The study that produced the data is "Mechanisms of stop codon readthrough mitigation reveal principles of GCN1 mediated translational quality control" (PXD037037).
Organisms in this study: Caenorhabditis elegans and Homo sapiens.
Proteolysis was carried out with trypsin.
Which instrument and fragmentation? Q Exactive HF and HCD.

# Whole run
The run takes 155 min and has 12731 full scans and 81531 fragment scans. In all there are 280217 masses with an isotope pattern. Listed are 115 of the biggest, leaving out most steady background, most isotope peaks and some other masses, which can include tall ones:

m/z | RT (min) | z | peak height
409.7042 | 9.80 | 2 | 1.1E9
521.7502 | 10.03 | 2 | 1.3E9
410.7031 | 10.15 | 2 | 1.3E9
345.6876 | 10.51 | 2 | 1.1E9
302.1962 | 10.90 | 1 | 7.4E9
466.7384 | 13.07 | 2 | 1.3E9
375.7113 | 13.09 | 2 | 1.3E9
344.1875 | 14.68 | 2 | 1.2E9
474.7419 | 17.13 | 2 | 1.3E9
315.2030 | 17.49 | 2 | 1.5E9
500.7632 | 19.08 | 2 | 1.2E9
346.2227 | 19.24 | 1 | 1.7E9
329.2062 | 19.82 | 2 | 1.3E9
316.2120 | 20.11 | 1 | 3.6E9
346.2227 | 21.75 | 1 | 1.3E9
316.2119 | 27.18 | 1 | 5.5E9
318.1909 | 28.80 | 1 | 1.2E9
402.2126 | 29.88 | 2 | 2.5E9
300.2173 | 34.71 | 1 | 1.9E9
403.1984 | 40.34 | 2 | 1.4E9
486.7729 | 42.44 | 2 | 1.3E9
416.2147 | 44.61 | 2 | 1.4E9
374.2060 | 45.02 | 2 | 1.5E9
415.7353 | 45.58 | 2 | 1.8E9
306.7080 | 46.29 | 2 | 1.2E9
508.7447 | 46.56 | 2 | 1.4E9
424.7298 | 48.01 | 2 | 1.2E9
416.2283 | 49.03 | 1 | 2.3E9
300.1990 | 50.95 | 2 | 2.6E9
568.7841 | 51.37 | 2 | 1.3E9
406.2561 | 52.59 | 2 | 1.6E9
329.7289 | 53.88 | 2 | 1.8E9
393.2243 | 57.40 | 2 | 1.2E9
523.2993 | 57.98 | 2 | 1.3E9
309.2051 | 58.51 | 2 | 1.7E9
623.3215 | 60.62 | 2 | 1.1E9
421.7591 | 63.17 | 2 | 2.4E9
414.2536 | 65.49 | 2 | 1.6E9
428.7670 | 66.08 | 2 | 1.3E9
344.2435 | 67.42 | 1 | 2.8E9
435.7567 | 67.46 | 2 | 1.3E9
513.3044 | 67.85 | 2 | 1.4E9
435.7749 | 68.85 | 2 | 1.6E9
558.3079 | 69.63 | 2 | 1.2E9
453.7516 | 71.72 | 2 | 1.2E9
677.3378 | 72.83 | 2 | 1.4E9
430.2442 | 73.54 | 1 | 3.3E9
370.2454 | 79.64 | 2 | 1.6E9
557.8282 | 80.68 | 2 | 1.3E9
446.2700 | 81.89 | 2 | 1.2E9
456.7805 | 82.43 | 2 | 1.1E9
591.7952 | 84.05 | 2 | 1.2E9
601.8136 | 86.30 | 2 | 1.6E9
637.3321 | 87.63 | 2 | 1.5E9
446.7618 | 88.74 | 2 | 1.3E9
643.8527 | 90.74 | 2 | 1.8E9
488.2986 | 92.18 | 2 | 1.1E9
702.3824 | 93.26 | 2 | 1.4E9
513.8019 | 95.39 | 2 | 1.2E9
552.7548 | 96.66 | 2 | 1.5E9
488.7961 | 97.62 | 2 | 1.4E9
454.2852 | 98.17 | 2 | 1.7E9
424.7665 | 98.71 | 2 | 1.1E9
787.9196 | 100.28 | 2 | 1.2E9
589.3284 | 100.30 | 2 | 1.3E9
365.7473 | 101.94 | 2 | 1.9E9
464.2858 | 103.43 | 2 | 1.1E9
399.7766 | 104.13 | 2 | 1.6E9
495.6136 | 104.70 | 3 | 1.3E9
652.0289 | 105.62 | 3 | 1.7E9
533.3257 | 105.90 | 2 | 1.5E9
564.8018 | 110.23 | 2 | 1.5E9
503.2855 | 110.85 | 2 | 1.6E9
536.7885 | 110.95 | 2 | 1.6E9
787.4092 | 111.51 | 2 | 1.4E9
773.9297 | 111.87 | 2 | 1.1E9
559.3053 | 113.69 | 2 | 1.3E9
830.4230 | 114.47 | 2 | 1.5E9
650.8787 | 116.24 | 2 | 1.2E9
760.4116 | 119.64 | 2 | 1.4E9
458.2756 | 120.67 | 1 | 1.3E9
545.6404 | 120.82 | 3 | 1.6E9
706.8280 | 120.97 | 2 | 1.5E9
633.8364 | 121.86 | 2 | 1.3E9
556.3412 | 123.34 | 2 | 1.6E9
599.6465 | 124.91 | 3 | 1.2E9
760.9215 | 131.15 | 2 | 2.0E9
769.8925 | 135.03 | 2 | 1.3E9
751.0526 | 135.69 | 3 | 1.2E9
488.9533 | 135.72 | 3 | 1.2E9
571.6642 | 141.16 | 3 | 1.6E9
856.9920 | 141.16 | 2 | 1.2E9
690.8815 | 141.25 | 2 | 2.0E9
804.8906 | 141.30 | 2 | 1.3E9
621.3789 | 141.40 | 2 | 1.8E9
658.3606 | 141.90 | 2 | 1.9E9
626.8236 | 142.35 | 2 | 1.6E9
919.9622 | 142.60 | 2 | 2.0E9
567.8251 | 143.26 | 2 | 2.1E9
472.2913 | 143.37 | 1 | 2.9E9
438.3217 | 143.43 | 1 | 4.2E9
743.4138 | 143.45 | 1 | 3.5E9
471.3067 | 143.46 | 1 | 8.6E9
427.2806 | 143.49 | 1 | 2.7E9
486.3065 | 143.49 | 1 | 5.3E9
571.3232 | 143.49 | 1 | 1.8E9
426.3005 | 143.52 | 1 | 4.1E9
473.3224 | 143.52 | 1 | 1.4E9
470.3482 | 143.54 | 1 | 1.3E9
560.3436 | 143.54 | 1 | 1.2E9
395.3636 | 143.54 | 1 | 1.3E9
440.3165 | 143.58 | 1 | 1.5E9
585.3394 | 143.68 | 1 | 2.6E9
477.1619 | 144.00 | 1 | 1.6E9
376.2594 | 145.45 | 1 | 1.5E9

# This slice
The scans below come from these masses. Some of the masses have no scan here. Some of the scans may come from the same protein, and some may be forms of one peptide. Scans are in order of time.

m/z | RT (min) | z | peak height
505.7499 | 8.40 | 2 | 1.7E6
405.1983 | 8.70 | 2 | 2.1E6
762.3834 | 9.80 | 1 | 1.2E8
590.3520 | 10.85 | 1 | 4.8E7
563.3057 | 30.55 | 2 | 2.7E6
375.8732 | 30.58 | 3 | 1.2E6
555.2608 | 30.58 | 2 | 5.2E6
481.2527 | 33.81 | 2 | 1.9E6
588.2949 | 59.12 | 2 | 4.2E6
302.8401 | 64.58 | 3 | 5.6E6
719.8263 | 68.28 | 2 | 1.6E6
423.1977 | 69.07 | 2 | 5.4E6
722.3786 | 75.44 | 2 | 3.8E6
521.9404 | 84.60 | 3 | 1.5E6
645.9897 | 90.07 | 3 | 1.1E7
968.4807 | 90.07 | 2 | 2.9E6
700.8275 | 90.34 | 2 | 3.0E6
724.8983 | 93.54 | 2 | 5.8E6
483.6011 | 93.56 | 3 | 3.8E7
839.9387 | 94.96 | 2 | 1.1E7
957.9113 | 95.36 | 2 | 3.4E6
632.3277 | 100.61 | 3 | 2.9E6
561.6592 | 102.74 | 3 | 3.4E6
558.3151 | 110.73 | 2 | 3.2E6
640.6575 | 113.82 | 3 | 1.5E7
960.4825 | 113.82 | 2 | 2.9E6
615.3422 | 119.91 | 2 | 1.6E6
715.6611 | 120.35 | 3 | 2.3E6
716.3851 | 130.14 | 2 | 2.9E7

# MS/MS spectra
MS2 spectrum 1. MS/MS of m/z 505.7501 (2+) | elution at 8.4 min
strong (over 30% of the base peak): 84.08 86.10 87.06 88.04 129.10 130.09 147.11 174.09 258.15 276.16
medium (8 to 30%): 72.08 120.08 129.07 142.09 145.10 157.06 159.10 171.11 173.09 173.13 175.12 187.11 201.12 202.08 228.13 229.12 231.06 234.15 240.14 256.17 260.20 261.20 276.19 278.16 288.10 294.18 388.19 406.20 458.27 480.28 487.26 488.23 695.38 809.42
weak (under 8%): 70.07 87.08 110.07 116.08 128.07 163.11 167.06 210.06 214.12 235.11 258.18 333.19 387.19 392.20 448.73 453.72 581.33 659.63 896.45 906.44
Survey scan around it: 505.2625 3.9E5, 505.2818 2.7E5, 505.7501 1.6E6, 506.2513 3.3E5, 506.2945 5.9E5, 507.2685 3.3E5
Peak labels:
y1 +K: 147.11
y2 +F: 294.18
y3 +K(+58.01): 480.28
y4 +T: 581.33
y5 +N: 695.38
y6 +N: 809.42
y7 +S: 896.45
y7²⁺: 448.73
b2 +NS: 202.08
y1-H2O: 129.10
y1-NH3: 130.09
a1: 87.06
a2: 174.09
imm K-NH3: 84.08
imm F: 120.08
Proposed sequence: NSNNTK(+58.01)FK
Confidence in the match: 75%
Other contenders: anything else, probability 25%
Protein: Large ribosomal subunit protein eL38 (rpl-38, O17570), if the peptide is right

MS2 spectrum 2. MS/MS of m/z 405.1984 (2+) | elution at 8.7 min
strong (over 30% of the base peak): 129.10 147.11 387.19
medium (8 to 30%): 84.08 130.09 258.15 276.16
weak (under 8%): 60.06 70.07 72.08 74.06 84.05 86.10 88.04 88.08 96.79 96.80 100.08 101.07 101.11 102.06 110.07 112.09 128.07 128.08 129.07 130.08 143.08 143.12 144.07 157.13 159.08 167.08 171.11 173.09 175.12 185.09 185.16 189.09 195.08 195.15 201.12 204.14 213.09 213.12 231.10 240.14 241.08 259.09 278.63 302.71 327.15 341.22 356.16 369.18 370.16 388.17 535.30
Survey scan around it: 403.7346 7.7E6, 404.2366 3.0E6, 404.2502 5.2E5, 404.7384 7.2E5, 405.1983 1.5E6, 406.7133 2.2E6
Peak labels: none
Proposed sequence: no confident match

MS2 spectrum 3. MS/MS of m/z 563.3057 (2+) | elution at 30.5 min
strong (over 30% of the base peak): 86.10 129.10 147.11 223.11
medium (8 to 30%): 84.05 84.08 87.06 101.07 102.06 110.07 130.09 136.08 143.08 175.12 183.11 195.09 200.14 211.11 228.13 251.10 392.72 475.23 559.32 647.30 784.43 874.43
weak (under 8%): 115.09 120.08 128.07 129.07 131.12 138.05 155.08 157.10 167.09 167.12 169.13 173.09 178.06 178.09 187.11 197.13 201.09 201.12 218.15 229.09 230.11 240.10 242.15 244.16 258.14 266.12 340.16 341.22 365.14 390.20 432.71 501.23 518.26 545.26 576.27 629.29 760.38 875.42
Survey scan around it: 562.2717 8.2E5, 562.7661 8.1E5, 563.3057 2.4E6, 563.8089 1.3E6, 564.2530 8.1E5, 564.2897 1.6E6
Peak labels:
y1 +K: 147.11
y2 +A: 218.15
y5 +NLN: 559.32
y7 +PQ: 784.43
y7²⁺: 392.72
b2 +IN: 228.13
y1-H2O: 129.10
y1-NH3: 130.09
y2-NH3: 201.12
b2-NH3: 211.11
a2: 200.14
internal NPQ: 340.16
imm Q-NH3: 84.05
imm K-NH3: 84.08
imm L/I: 86.10
imm N: 87.06
imm Q: 101.07
Proposed sequence: INNPQNLNAK
Confidence in the match: 99%
Protein: LisH domain-containing protein (CELE_F46B6.5, H2L2B2)

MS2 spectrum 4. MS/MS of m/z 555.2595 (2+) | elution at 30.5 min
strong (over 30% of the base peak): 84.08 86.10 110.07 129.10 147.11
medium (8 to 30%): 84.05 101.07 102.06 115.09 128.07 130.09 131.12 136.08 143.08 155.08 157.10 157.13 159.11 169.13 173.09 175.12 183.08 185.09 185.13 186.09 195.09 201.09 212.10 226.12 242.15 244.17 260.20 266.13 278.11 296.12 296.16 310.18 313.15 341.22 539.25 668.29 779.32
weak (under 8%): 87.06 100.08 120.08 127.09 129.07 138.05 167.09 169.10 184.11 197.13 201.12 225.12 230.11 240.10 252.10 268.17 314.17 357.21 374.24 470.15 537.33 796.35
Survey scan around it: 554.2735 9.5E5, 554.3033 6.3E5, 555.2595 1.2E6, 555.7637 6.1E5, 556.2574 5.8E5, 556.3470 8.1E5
Peak labels:
y1 +K: 147.11
y2 +Y: 310.18
y4 +ND: 539.25
y5 +E: 668.29
y6 +Q: 796.35
b2 +EA: 201.09
b3 +L: 314.17
y1-H2O: 129.10
y1-NH3: 130.09
y6-NH3: 779.32
b2-H2O: 183.08
b3-H2O: 296.16
a1: 102.06
a2: 173.09
imm E-H2O: 84.05
imm K-NH3: 84.08
imm L/I: 86.10
imm N: 87.06
imm Q: 101.07
imm Y: 136.08
Proposed sequence: EALQENDYK
Confidence in the match: 99%
Protein: CYtochrome P450 family (cyp-31a3, Q9N574)

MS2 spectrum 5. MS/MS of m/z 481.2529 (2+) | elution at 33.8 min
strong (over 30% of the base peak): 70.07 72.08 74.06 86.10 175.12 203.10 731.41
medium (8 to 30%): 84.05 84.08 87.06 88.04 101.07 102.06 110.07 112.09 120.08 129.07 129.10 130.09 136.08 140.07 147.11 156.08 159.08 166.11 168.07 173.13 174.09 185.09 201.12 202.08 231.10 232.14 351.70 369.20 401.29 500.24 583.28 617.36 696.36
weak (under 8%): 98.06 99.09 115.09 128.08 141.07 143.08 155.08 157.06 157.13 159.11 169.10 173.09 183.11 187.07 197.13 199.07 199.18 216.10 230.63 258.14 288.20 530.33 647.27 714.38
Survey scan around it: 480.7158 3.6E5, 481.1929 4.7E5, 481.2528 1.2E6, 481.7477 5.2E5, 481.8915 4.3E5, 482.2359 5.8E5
Peak labels:
y1 +R: 175.12
y2 +I: 288.20
y3 +L: 401.29
y4 +E: 530.33
y5 +S: 617.36
y6 +N: 731.41
b2 +TE: 231.10
y6-NH3: 714.38
a1: 74.06
a2: 203.10
imm E-H2O: 84.05
imm L/I: 86.10
imm N: 87.06
imm E: 102.06
imm R-NH3: 112.09
Proposed sequence: TENSELIR
Confidence in the match: 99%
Protein: Dynactin subunit 1 (dnc-1, E2JKZ0)

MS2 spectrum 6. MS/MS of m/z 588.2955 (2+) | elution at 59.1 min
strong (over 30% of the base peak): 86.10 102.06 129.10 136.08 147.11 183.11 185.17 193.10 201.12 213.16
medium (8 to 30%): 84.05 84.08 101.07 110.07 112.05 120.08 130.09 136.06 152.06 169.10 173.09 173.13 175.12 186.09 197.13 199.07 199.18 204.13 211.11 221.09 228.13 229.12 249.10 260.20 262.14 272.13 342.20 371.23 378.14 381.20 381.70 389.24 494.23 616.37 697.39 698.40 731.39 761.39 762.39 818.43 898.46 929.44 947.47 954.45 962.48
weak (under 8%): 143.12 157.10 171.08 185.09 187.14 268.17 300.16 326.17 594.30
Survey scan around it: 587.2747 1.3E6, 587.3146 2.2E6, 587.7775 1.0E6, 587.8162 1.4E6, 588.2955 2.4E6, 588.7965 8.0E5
Peak labels:
y1 +K: 147.11
y2 +L: 260.20
y3 +E: 389.24
y5 +NL: 616.37
y6 +D: 731.39
y7 +S: 818.43
y8 +E: 947.47
b2 +EV: 229.12
y1-H2O: 129.10
y1-NH3: 130.09
y3-H2O: 371.23
b2-H2O: 211.11
a1: 102.06
a2: 201.12
imm E-H2O: 84.05
imm K-NH3: 84.08
imm L/I: 86.10
Proposed sequence: EVESDNLELK
Confidence in the match: 99%
Protein: Dynactin subunit 1 (dnc-1, E2JKZ0)
Further peaks fit a co-eluting peptide: LVEAPAVAM(+15.99)EK (2+, m/z 587.31): b2 213.16, b3 342.20, y4 494.23, y7 761.39, b9 898.46

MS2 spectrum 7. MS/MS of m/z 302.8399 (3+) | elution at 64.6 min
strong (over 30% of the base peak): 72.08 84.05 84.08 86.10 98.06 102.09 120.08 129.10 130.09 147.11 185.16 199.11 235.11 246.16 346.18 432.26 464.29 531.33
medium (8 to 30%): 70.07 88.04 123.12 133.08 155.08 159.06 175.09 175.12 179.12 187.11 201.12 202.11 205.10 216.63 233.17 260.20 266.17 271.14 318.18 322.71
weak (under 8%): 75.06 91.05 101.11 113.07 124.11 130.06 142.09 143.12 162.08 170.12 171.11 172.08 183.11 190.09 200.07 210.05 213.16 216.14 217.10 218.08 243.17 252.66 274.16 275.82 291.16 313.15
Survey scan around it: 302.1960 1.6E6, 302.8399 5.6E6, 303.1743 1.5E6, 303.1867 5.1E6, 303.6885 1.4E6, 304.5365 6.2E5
Peak labels:
y1 +R: 175.12
y2 +A: 246.16
y3 +K(+58.01): 432.26
y3²⁺: 216.63
y4 +V: 531.33
y4²⁺: 266.17
y5²⁺ +L: 322.71
a1: 88.04
a2: 235.11
imm V: 72.08
imm L/I: 86.10
imm F: 120.08
Proposed sequence: DFLVK(+58.01)AR
Confidence in the match: 75%
Other contenders: anything else, probability 25%
Protein: Large ribosomal subunit protein eL38 (rpl-38, O17570), if the peptide is right

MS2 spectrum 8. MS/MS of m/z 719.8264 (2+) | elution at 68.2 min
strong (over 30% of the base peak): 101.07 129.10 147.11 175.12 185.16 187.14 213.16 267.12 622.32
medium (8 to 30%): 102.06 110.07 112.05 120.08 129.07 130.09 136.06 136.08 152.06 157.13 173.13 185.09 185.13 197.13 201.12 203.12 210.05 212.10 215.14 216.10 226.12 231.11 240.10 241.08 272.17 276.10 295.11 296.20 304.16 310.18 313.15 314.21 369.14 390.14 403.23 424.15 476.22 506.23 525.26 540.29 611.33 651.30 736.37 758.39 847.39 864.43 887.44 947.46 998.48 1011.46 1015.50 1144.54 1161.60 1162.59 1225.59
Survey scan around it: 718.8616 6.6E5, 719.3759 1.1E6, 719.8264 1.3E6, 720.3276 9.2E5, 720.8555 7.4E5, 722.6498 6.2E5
Peak labels:
y1 +R: 175.12
y2 +E: 304.16
y3 +V: 403.23
y4 +H: 540.29
y5 +A: 611.33
y6 +F: 758.39
y7 +E: 887.44
y8 +Q: 1015.50
y9 +E: 1144.54
b2 +M(+15.99)F: 295.11
b3 +E: 424.15
y8-NH3: 998.48
b2-CH4SO: 231.11
a2: 267.12
imm Q: 101.07
imm E: 102.06
imm H: 110.07
imm F: 120.08
Proposed sequence: M(+15.99)FEQEFAHVER
Confidence in the match: 99%
Protein: L-type lectin-like domain-containing protein (ile-2, Q22170)
Further peaks fit a co-eluting peptide: IVTIM(+15.99)QNPSQYK (2+, m/z 719.38): y1 147.11, b2 213.16, y2 310.18, b3 314.21, y4 525.26, y5 622.32, y6 736.37, y7 864.43, y8 1011.46, y10 1225.59

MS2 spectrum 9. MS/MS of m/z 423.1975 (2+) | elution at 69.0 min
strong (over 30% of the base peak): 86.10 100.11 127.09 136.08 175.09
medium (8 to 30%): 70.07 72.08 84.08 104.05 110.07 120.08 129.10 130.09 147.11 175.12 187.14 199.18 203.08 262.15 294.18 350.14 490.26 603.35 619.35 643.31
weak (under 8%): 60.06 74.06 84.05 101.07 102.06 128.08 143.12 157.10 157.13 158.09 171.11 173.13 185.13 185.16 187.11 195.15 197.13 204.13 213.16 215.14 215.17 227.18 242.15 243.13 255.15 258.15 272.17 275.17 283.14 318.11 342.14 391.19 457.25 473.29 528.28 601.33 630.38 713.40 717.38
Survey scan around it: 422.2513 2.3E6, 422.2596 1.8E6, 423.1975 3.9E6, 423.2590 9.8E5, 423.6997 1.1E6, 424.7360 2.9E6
Peak labels: none
Proposed sequence: unknown

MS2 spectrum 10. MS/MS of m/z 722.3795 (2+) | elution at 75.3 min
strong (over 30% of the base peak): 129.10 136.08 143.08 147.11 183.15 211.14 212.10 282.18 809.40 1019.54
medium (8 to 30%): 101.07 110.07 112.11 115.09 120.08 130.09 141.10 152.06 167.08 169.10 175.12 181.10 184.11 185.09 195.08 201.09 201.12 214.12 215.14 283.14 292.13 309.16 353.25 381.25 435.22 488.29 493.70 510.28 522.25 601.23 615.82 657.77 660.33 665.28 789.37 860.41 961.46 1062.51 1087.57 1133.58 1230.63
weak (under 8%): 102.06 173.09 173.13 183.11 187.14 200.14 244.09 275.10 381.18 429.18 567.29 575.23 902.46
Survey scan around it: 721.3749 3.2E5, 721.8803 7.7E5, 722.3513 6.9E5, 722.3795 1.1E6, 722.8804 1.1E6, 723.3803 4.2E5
Peak labels:
y1 +K: 147.11
y4 +SNS: 435.22
y5 +S: 522.25
y10: 1019.54
y10²⁺: 510.28
y11 +N: 1133.58
y11²⁺: 567.29
y12 +P: 1230.63
y12²⁺: 615.82
b2 +AA: 143.08
b3 +A: 214.12
y1-H2O: 129.10
y1-NH3: 130.09
a2: 115.09
internal APN: 283.14
internal PNP: 309.16
Proposed sequence: AAAPNPISSISSNSK
Confidence in the match: 99%
Protein: Lipoprotein (CELE_F36H12.5, O76715)

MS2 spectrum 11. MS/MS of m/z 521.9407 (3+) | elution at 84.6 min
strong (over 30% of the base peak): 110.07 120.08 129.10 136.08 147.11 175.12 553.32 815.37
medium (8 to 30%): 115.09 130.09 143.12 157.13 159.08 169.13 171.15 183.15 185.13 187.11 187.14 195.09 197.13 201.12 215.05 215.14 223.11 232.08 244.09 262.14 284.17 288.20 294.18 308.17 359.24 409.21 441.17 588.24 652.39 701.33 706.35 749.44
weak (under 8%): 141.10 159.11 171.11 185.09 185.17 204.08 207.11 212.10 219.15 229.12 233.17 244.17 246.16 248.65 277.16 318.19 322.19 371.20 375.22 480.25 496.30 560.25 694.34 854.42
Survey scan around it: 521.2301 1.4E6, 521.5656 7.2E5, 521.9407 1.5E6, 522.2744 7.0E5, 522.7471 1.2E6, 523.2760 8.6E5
Peak labels:
y1 +R: 175.12
y2 +A: 246.16
y3 +L: 359.24
y4 +H: 496.30
y4²⁺: 248.65
y5 +G: 553.32
y5²⁺: 277.16
y6 +V: 652.39
y7 +P: 749.44
y7²⁺: 375.22
b4: 441.17
b5 +F: 588.24
b6 +L: 701.33
b7 +N: 815.37
y6-NH3²⁺: 318.19
a5: 560.25
internal LA-CO: 157.13
internal PV-CO: 169.13
internal LA: 185.13
internal PV: 197.13
internal NP: 212.10
internal GHL: 308.17
internal HLA: 322.19
imm H: 110.07
imm F: 120.08
Proposed sequence: DSTHFLNPVGHLAR
Confidence in the match: 99%
Protein: LisH domain-containing protein (CELE_F46B6.5, H2L2B2)

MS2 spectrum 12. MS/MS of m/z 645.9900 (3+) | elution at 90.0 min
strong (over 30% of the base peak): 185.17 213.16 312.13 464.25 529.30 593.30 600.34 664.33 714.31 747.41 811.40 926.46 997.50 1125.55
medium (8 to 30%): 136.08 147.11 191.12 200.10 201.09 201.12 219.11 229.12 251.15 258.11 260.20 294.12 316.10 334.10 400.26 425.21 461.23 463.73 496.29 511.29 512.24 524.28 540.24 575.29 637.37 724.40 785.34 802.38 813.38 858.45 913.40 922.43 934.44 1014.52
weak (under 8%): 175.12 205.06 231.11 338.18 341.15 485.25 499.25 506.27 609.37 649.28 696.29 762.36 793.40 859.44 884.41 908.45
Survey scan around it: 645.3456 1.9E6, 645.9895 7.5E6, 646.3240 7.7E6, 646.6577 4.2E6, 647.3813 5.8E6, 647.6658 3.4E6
Peak labels:
y1 +K: 147.11
y2 +L: 260.20
y4 +GM(+15.99): 464.25
y5 +E: 593.30
y6 +A: 664.33
y7 +F: 811.40
b2 +LV: 213.16
b5 +SSH: 524.28
b6 +L: 637.37
b7 +S: 724.40
b9 +SD: 926.46
b9²⁺: 463.73
b10 +A: 997.50
b10²⁺: 499.25
b11 +Q: 1125.55
y4-CH4SO: 400.26
y5-CH4SO: 529.30
y5-H2O: 575.29
y6-CH4SO: 600.34
y7-CH4SO: 747.41
y8-NH3: 922.43
y8-H2O²⁺: 461.23
b5-H2O: 506.27
b9-H2O: 908.45
a2: 185.17
a5: 496.29
a6: 609.37
internal FA-CO: 191.12
internal AQ: 200.10
internal AE: 201.09
internal LS: 201.12
internal GM(+15.99): 205.06
internal FA: 219.11
internal HL: 251.15
internal AEG: 258.11
internal SSH-H2O: 294.12
internal SSH: 312.13
internal EGM(+15.99)-H2O: 316.10
internal EGM(+15.99): 334.10
internal SHL: 338.18
internal SSHL: 425.21
Proposed sequence: LVSSHLSSDAQFAEGM(+15.99)LK
Confidence in the match: 99%
Protein: 26S proteasome non-ATPase regulatory subunit 3 (rpn-3, Q04908)

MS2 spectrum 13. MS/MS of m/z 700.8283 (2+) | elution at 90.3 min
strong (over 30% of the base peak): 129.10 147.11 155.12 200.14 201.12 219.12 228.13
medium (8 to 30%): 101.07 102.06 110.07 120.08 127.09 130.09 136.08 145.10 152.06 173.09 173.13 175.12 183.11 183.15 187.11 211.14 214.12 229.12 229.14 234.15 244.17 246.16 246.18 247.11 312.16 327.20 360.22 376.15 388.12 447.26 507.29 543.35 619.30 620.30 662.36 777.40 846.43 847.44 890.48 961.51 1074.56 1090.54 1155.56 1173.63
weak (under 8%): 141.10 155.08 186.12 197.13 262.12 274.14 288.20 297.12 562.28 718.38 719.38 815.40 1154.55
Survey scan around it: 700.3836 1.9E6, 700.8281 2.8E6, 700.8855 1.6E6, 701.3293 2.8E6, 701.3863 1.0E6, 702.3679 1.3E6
Peak labels:
y1 +K: 147.11
y2 +V: 246.18
y3 +N: 360.22
y4 +F: 507.29
y9: 1154.55
b2 +M(+15.99)V: 247.11
b3 +E: 376.15
y1-H2O: 129.10
y1-NH3: 130.09
b2-CH4SO: 183.11
b3-CH4SO: 312.16
a2: 219.12
imm E: 102.06
imm F: 120.08
Proposed sequence: M(+15.99)VEEM(+15.99)EIFNVK
Confidence in the match: 99%
Protein: Dynactin subunit 1 (dnc-1, E2JKZ0)

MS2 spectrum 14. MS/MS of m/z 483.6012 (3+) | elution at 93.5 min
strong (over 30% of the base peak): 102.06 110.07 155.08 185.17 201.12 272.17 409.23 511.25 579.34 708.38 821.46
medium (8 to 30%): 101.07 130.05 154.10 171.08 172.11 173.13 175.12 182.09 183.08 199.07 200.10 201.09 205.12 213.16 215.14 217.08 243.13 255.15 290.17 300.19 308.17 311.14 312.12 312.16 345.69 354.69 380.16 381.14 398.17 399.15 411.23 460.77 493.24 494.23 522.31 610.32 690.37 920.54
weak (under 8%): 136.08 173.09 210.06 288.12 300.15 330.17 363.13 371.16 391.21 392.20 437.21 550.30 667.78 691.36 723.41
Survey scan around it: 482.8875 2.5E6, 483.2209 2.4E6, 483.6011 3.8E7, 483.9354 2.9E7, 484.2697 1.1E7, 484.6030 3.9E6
Peak labels:
y1 +R: 175.12
y2 +P: 272.17
y3 +H: 409.23
y3²⁺: 205.12
y4 +L: 522.31
y5 +G: 579.34
y5²⁺: 290.17
y6 +E: 708.38
y6²⁺: 354.69
y7 +L: 821.46
y7²⁺: 411.23
y8 +V: 920.54
y8²⁺: 460.77
b2 +QA: 200.10
y2-NH3: 255.15
y3-NH3: 392.20
y6-H2O: 690.37
y6-NH3: 691.36
y6-H2O²⁺: 345.69
b2-H2O: 182.09
b2-NH3: 183.08
b3-H2O: 311.14
b3-NH3: 312.12
b4-H2O: 398.17
b4-NH3: 399.15
b5-H2O: 511.25
b6-H2O: 610.32
b7-H2O: 723.41
a1: 101.07
a2: 172.11
internal AE-CO: 173.09
internal SL-CO: 173.13
internal LV-CO: 185.17
internal ES-H2O: 199.07
internal AE: 201.09
internal SL: 201.12
internal LV: 213.16
internal LE-CO: 215.14
internal ES: 217.08
internal LE: 243.13
internal AES: 288.12
internal LEG: 300.15
internal SLV: 300.19
internal GLH: 308.17
internal ESL-H2O: 312.16
internal ESL: 330.17
internal EGLH: 437.21
imm E: 102.06
imm H: 110.07
Proposed sequence: QAESLVLEGLHPR
Confidence in the match: 99%
Protein: T-complex protein 1 subunit zeta (cct-6, P46550)

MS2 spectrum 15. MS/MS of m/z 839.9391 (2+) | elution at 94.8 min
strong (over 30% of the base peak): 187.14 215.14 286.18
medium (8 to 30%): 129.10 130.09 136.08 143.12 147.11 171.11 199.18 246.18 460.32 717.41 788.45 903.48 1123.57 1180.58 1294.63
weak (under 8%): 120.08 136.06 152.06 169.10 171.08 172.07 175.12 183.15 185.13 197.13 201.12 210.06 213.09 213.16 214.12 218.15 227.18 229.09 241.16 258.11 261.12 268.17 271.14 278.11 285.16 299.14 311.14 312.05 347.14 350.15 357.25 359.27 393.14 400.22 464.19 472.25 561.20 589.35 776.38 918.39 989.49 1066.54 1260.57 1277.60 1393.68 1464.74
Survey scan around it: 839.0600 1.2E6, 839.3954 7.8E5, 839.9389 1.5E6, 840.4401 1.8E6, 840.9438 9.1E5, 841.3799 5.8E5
Peak labels:
y1 +K: 147.11
y2 +V: 246.18
y3 +L: 359.27
y4 +T: 460.32
y5 +E: 589.35
y6 +Q: 717.41
y7 +A: 788.45
y8 +D: 903.48
y9 +Y: 1066.54
y10 +G: 1123.57
y11 +G: 1180.58
y12 +N: 1294.63
y13 +V: 1393.68
y14 +A: 1464.74
b2 +TL: 215.14
b3 +A: 286.18
b8: 776.38
y1-H2O: 129.10
y1-NH3: 130.09
y12-NH3: 1277.60
b2-H2O: 197.13
b3-H2O: 268.17
a2: 187.14
internal AV-CO: 143.12
internal AV: 171.11
internal NG: 172.07
internal LA: 185.13
internal LV: 213.16
internal VN: 214.12
internal NGG: 229.09
internal QE: 258.11
internal VNG: 271.14
internal GGY: 278.11
internal AVN: 285.16
internal GGYD: 393.14
imm Y: 136.08
Proposed sequence: TLAVNGGYDAQETLVK
Confidence in the match: 99%
Protein: T-complex protein 1 subunit zeta (cct-6, P46550)

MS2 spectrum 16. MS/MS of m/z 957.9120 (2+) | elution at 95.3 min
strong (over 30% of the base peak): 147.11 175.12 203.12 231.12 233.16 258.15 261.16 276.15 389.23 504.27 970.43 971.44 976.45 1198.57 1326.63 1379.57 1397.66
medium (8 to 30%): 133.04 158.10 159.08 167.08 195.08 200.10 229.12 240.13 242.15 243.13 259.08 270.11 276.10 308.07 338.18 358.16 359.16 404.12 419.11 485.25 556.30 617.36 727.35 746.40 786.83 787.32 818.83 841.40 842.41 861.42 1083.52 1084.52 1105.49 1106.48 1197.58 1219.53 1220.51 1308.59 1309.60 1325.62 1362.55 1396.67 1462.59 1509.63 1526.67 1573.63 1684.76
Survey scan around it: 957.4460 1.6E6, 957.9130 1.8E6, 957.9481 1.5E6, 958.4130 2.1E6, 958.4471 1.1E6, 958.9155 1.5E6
Peak labels:
y1 +K: 147.11
y2 +E: 276.15
y3 +L: 389.23
y4 +D: 504.27
y5 +I: 617.36
y6 +E: 746.40
y7 +D: 861.42
y8 +D: 976.45
y9 +E: 1105.49
y10 +N: 1219.53
y11 +C(+57.02): 1379.57
b2 +FL: 261.16
y2-H2O: 258.15
y11-NH3: 1362.55
y13-H2O²⁺: 818.83
b12-CH4SO: 1462.59
a2: 233.16
internal DEI: 358.16
internal C(+57.02)NE: 404.12
imm C(cam): 133.04
Proposed sequence: FLQM(+15.99)C(+57.02)NEDDEIDLEK
Confidence in the match: 99%
Protein: 2-oxoglutarate dehydrogenase, mitochondrial (ogdh-1, O61199)
Further peaks fit a co-eluting peptide: MVGTEAQNIENGNAFYR (2+, m/z 957.45): y1 175.12, b2 231.12, y2 338.18, y3 485.25, y6 727.35, y7 841.40, y8 970.43, y12 1396.67

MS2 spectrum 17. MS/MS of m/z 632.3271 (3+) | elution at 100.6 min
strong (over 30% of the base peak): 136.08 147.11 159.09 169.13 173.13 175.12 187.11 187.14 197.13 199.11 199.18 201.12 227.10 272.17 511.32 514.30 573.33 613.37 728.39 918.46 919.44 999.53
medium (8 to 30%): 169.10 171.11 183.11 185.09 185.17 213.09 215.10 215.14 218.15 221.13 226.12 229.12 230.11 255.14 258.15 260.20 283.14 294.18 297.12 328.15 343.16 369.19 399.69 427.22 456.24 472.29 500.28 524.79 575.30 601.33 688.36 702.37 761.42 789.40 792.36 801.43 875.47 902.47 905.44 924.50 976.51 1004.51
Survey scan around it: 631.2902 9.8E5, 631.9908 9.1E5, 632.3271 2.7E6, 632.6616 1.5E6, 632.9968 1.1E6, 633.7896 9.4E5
Peak labels:
y1 +R: 175.12
y2 +P: 272.17
y4 +IE: 514.30
y5 +V: 613.37
y6 +D: 728.39
y7 +F: 875.47
y8 +T: 976.51
b4: 472.29
b5 +E: 601.33
b6 +S: 688.36
b8 +TE: 918.46
y2-NH3: 255.14
Proposed sequence: RTTIESTETFDVIEPR picked at isotope +1
Confidence in the match: 99%
Protein: Aldehyde dehydrogenase domain-containing protein (alh-12, Q7Z1Q3)

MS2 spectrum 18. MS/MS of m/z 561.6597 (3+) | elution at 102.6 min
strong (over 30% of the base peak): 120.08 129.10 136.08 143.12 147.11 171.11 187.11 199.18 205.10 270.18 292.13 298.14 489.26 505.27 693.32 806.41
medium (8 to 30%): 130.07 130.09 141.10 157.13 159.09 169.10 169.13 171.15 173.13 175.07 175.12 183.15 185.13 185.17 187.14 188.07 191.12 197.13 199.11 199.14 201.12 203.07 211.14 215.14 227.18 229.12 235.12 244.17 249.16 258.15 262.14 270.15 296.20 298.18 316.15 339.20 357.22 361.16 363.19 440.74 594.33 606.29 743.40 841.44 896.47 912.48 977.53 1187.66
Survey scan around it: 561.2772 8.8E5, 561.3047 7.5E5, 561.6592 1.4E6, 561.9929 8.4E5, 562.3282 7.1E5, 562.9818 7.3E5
Peak labels:
y1 +R: 175.12
y7: 743.40
y8²⁺ +H: 440.74
y9 +P: 977.53
y9²⁺: 489.26
y11 +PL: 1187.66
y11²⁺: 594.33
b2 +TP: 199.11
b3 +V: 298.18
a2: 171.11
a3: 270.18
Proposed sequence: TPVVVPLPHETPAAVR
Confidence in the match: 90%
Protein: PEST proteolytic signal-containing nuclear protein (CELE_Y69A2AR.28, Q95XH0)
Further peaks fit a co-eluting peptide: DSLISGWTDK (2+, m/z 561.28): y1 147.11, b2 203.07, y2 262.14, b3 316.15, y3 363.19, y5 606.29, y6 693.32, y7 806.41

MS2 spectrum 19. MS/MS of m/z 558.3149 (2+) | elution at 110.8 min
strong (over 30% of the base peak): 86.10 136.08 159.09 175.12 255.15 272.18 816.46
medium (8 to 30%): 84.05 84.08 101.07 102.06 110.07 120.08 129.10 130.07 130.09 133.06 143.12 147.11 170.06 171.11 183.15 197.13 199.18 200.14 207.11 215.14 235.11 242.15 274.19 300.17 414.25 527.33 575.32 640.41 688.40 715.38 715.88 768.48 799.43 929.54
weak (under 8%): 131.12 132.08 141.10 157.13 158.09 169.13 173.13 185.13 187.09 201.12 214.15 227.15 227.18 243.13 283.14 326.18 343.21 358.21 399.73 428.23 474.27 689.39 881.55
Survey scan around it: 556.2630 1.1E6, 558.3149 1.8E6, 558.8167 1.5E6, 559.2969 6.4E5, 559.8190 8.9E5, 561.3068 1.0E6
Peak labels:
y1 +R: 175.12
y2 +V: 274.19
y4 +AE: 474.27
y5 +T: 575.32
y6 +L: 688.40
y7 +Q: 816.46
y8 +L: 929.54
b2 +WL: 300.17
b3 +Q: 428.23
y1-NH3: 158.09
y7-NH3: 799.43
y7-H2O²⁺: 399.73
a2: 272.18
imm E-H2O: 84.05
imm L/I: 86.10
imm Q: 101.07
imm E: 102.06
imm W: 159.09
Proposed sequence: WLQLTAEVR
Confidence in the match: 99%
Protein: Importin N-terminal domain-containing protein (imb-1, Q9BIB8)

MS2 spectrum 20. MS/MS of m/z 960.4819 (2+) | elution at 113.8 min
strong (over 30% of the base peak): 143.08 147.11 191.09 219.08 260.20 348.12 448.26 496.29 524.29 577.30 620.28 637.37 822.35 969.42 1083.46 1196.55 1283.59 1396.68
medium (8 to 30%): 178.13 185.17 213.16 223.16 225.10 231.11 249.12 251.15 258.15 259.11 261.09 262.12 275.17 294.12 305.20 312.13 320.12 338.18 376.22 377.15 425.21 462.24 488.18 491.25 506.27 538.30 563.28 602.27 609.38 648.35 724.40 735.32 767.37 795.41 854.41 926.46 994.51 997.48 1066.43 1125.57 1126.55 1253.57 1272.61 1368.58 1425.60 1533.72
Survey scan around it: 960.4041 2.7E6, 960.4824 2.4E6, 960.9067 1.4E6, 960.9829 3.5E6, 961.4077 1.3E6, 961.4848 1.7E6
Relative to scan 12, this peptide measures about 16.00 Da lighter. Shared peaks include that scan's b5, b6, b7, b9, b10, b11, y1 and y2. Shifted by that mass: that scan's y4 to 448.26, y5 to 577.30, y6 to 648.35, y7 to 795.41.
Peak labels:
y1 +K: 147.11
y2 +L: 260.20
y4 +GM: 448.26
y5 +E: 577.30
y6 +A: 648.35
y7 +F: 795.41
y9 +AQ: 994.51
y11 +SD: 1196.55
y12 +S: 1283.59
y13 +L: 1396.68
y14 +H: 1533.72
y14²⁺: 767.37
y16²⁺ +SS: 854.41
b2 +LV: 213.16
b5 +SSH: 524.29
b6 +L: 637.37
b7 +S: 724.40
b9 +SD: 926.46
b10 +A: 997.48
b11 +Q: 1125.57
b11²⁺: 563.28
b12 +F: 1272.61
b5-H2O: 506.27
a2: 185.17
a5: 496.29
internal SSH-H2O: 294.12
internal SSH: 312.13
internal SHL: 338.18
internal SSHL: 425.21
Proposed sequence: LVSSHLSSDAQFAEGMLK
Confidence in the match: 99%
Protein: 26S proteasome non-ATPase regulatory subunit 3 (rpn-3, Q04908)

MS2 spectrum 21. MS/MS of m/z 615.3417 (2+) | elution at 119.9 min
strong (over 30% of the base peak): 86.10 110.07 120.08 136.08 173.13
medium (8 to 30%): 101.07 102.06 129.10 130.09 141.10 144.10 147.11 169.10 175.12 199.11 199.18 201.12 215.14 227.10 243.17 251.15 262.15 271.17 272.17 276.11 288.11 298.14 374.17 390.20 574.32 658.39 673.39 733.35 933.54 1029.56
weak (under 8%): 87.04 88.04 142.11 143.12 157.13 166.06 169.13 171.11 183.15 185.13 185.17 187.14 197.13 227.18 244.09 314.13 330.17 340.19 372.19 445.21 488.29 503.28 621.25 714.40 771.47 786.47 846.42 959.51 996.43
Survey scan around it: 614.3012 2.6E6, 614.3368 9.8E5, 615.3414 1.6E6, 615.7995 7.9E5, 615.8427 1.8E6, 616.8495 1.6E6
Peak labels:
y1 +R: 175.12
y4 +LAE: 488.29
y6 +GI: 658.39
y7 +L: 771.47
y9 +EE: 1029.56
b2 +SI: 201.12
b3 +E: 330.17
a2: 173.13
imm L/I: 86.10
imm E: 102.06
Proposed sequence: SIEELGILAER
Confidence in the match: 99%
Protein: RING-type domain-containing protein (C28G1.6, Q8MQB4)

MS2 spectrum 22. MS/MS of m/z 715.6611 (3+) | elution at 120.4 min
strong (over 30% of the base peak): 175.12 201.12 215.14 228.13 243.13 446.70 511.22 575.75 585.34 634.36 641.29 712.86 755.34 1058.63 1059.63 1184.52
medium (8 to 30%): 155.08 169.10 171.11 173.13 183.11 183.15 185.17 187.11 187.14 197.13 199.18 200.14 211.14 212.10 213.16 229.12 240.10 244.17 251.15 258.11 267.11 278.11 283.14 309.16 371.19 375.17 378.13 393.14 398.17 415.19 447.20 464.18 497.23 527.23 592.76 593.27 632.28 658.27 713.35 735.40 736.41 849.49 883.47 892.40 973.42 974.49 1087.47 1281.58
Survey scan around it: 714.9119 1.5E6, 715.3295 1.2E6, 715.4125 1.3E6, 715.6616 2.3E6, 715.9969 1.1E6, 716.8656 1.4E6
Peak labels:
y8: 973.42
y10 +GG: 1087.47
y11 +P: 1184.52
y11²⁺: 592.76
y12 +P: 1281.58
y12²⁺: 641.29
b5: 415.19
y2-H2O: 243.13
y12-H2O²⁺: 632.28
b4-H2O: 283.14
b5-NH3: 398.17
y11²⁺ 13C: 593.27
Proposed sequence: GGSVNYDAVPPGGPSFDHEEL picked at isotope +1
Confidence in the match: 90%
Protein: DAF-16/FOXO Controlled, germline Tumor affecting (dct-18, O62277)

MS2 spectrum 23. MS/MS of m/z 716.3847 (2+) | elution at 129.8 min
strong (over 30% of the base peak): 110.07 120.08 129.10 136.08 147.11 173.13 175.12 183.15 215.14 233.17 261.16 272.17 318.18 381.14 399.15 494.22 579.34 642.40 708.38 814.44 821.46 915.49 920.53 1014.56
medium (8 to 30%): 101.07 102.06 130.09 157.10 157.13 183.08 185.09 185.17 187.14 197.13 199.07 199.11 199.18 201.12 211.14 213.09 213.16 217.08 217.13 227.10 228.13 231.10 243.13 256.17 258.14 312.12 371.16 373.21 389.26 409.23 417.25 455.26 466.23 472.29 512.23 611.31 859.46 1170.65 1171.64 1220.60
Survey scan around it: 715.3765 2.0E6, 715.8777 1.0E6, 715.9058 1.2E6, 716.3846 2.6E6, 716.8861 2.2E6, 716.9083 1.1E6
Compared with scan 14, this peptide measures about 17.03 Da lighter. Recurring here: that scan's y1, y2, y3, y5, y6, y7 and y8. Moved by the same mass: scan 14's b2 to 183.08.
Peak labels:
y1 +R: 175.12
y2 +P: 272.17
y3 +H: 409.23
y5 +GL: 579.34
y6 +E: 708.38
y7 +L: 821.46
y8 +V: 920.53
b2 +(-17.03)-QA: 183.08
b3 +E: 312.12
b4 +S: 399.15
b5 +L: 512.23
b6 +V: 611.31
b4-H2O: 381.14
b5-H2O: 494.22
a4: 371.16
imm Q: 101.07
imm E: 102.06
imm H: 110.07
Proposed sequence: (-17.03)-QAESLVLEGLHPR
Confidence in the match: 99%
Protein: T-complex protein 1 subunit zeta (cct-6, P46550)

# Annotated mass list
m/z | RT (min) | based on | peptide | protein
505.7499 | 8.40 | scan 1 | NSNNTK(+58.01)FK (uncertain) | rpl-38, if the peptide is right
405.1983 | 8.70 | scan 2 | unknown | -
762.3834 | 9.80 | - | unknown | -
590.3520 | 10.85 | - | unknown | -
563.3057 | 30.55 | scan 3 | INNPQNLNAK | LisH domain-containing protein (H2L2B2)
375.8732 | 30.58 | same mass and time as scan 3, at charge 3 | INNPQNLNAK | LisH domain-containing protein (H2L2B2)
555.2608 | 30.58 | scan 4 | EALQENDYK | cyp-31a3
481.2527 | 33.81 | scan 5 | TENSELIR | dnc-1
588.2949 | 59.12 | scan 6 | EVESDNLELK | dnc-1
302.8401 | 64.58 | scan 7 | DFLVK(+58.01)AR (uncertain) | rpl-38, if the peptide is right
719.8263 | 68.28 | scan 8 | M(+15.99)FEQEFAHVER | ile-2
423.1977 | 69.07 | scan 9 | unknown | -
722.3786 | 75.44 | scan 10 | AAAPNPISSISSNSK | Lipoprotein (O76715)
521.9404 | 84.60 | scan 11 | DSTHFLNPVGHLAR | LisH domain-containing protein (H2L2B2)
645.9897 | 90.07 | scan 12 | LVSSHLSSDAQFAEGM(+15.99)LK | rpn-3
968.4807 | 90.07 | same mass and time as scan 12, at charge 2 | LVSSHLSSDAQFAEGM(+15.99)LK | rpn-3
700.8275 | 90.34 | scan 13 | M(+15.99)VEEM(+15.99)EIFNVK | dnc-1
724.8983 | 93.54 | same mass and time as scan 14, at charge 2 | QAESLVLEGLHPR | cct-6
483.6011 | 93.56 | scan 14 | QAESLVLEGLHPR | cct-6
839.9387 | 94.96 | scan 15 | TLAVNGGYDAQETLVK | cct-6
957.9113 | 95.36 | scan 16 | FLQM(+15.99)C(+57.02)NEDDEIDLEK | ogdh-1
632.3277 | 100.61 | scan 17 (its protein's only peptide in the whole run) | RTTIESTETFDVIEPR picked at isotope +1 | alh-12 (rests on one peptide)
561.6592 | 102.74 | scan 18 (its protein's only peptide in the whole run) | TPVVVPLPHETPAAVR | PEST proteolytic signal-containing nuclear protein (Q95XH0) (rests on one peptide)
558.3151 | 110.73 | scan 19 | WLQLTAEVR | imb-1
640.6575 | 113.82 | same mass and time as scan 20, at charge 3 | LVSSHLSSDAQFAEGMLK | rpn-3
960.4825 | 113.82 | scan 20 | LVSSHLSSDAQFAEGMLK | rpn-3
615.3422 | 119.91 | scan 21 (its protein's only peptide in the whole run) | SIEELGILAER | C28G1.6 (rests on one peptide)
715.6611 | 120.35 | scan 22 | GGSVNYDAVPPGGPSFDHEEL picked at isotope +1 | dct-18
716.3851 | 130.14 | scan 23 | (-17.03)-QAESLVLEGLHPR | cct-6

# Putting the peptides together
- Scans 3 and 11: 2 peptides of LisH domain-containing protein (CELE_F46B6.5, H2L2B2). These scans cover residues 255-264 and 680-693 of its 831 residues.
- Scans 5, 6 and 13: 3 peptides of Dynactin subunit 1 (dnc-1, E2JKZ0). These scans cover residues 503-510, 1136-1145 and 1283-1293 of its 1351 residues.
- Scans 14, 15 and 23: 2 peptides of T-complex protein 1 subunit zeta (cct-6, P46550). These scans cover residues 105-117 and 454-469 of its 539 residues.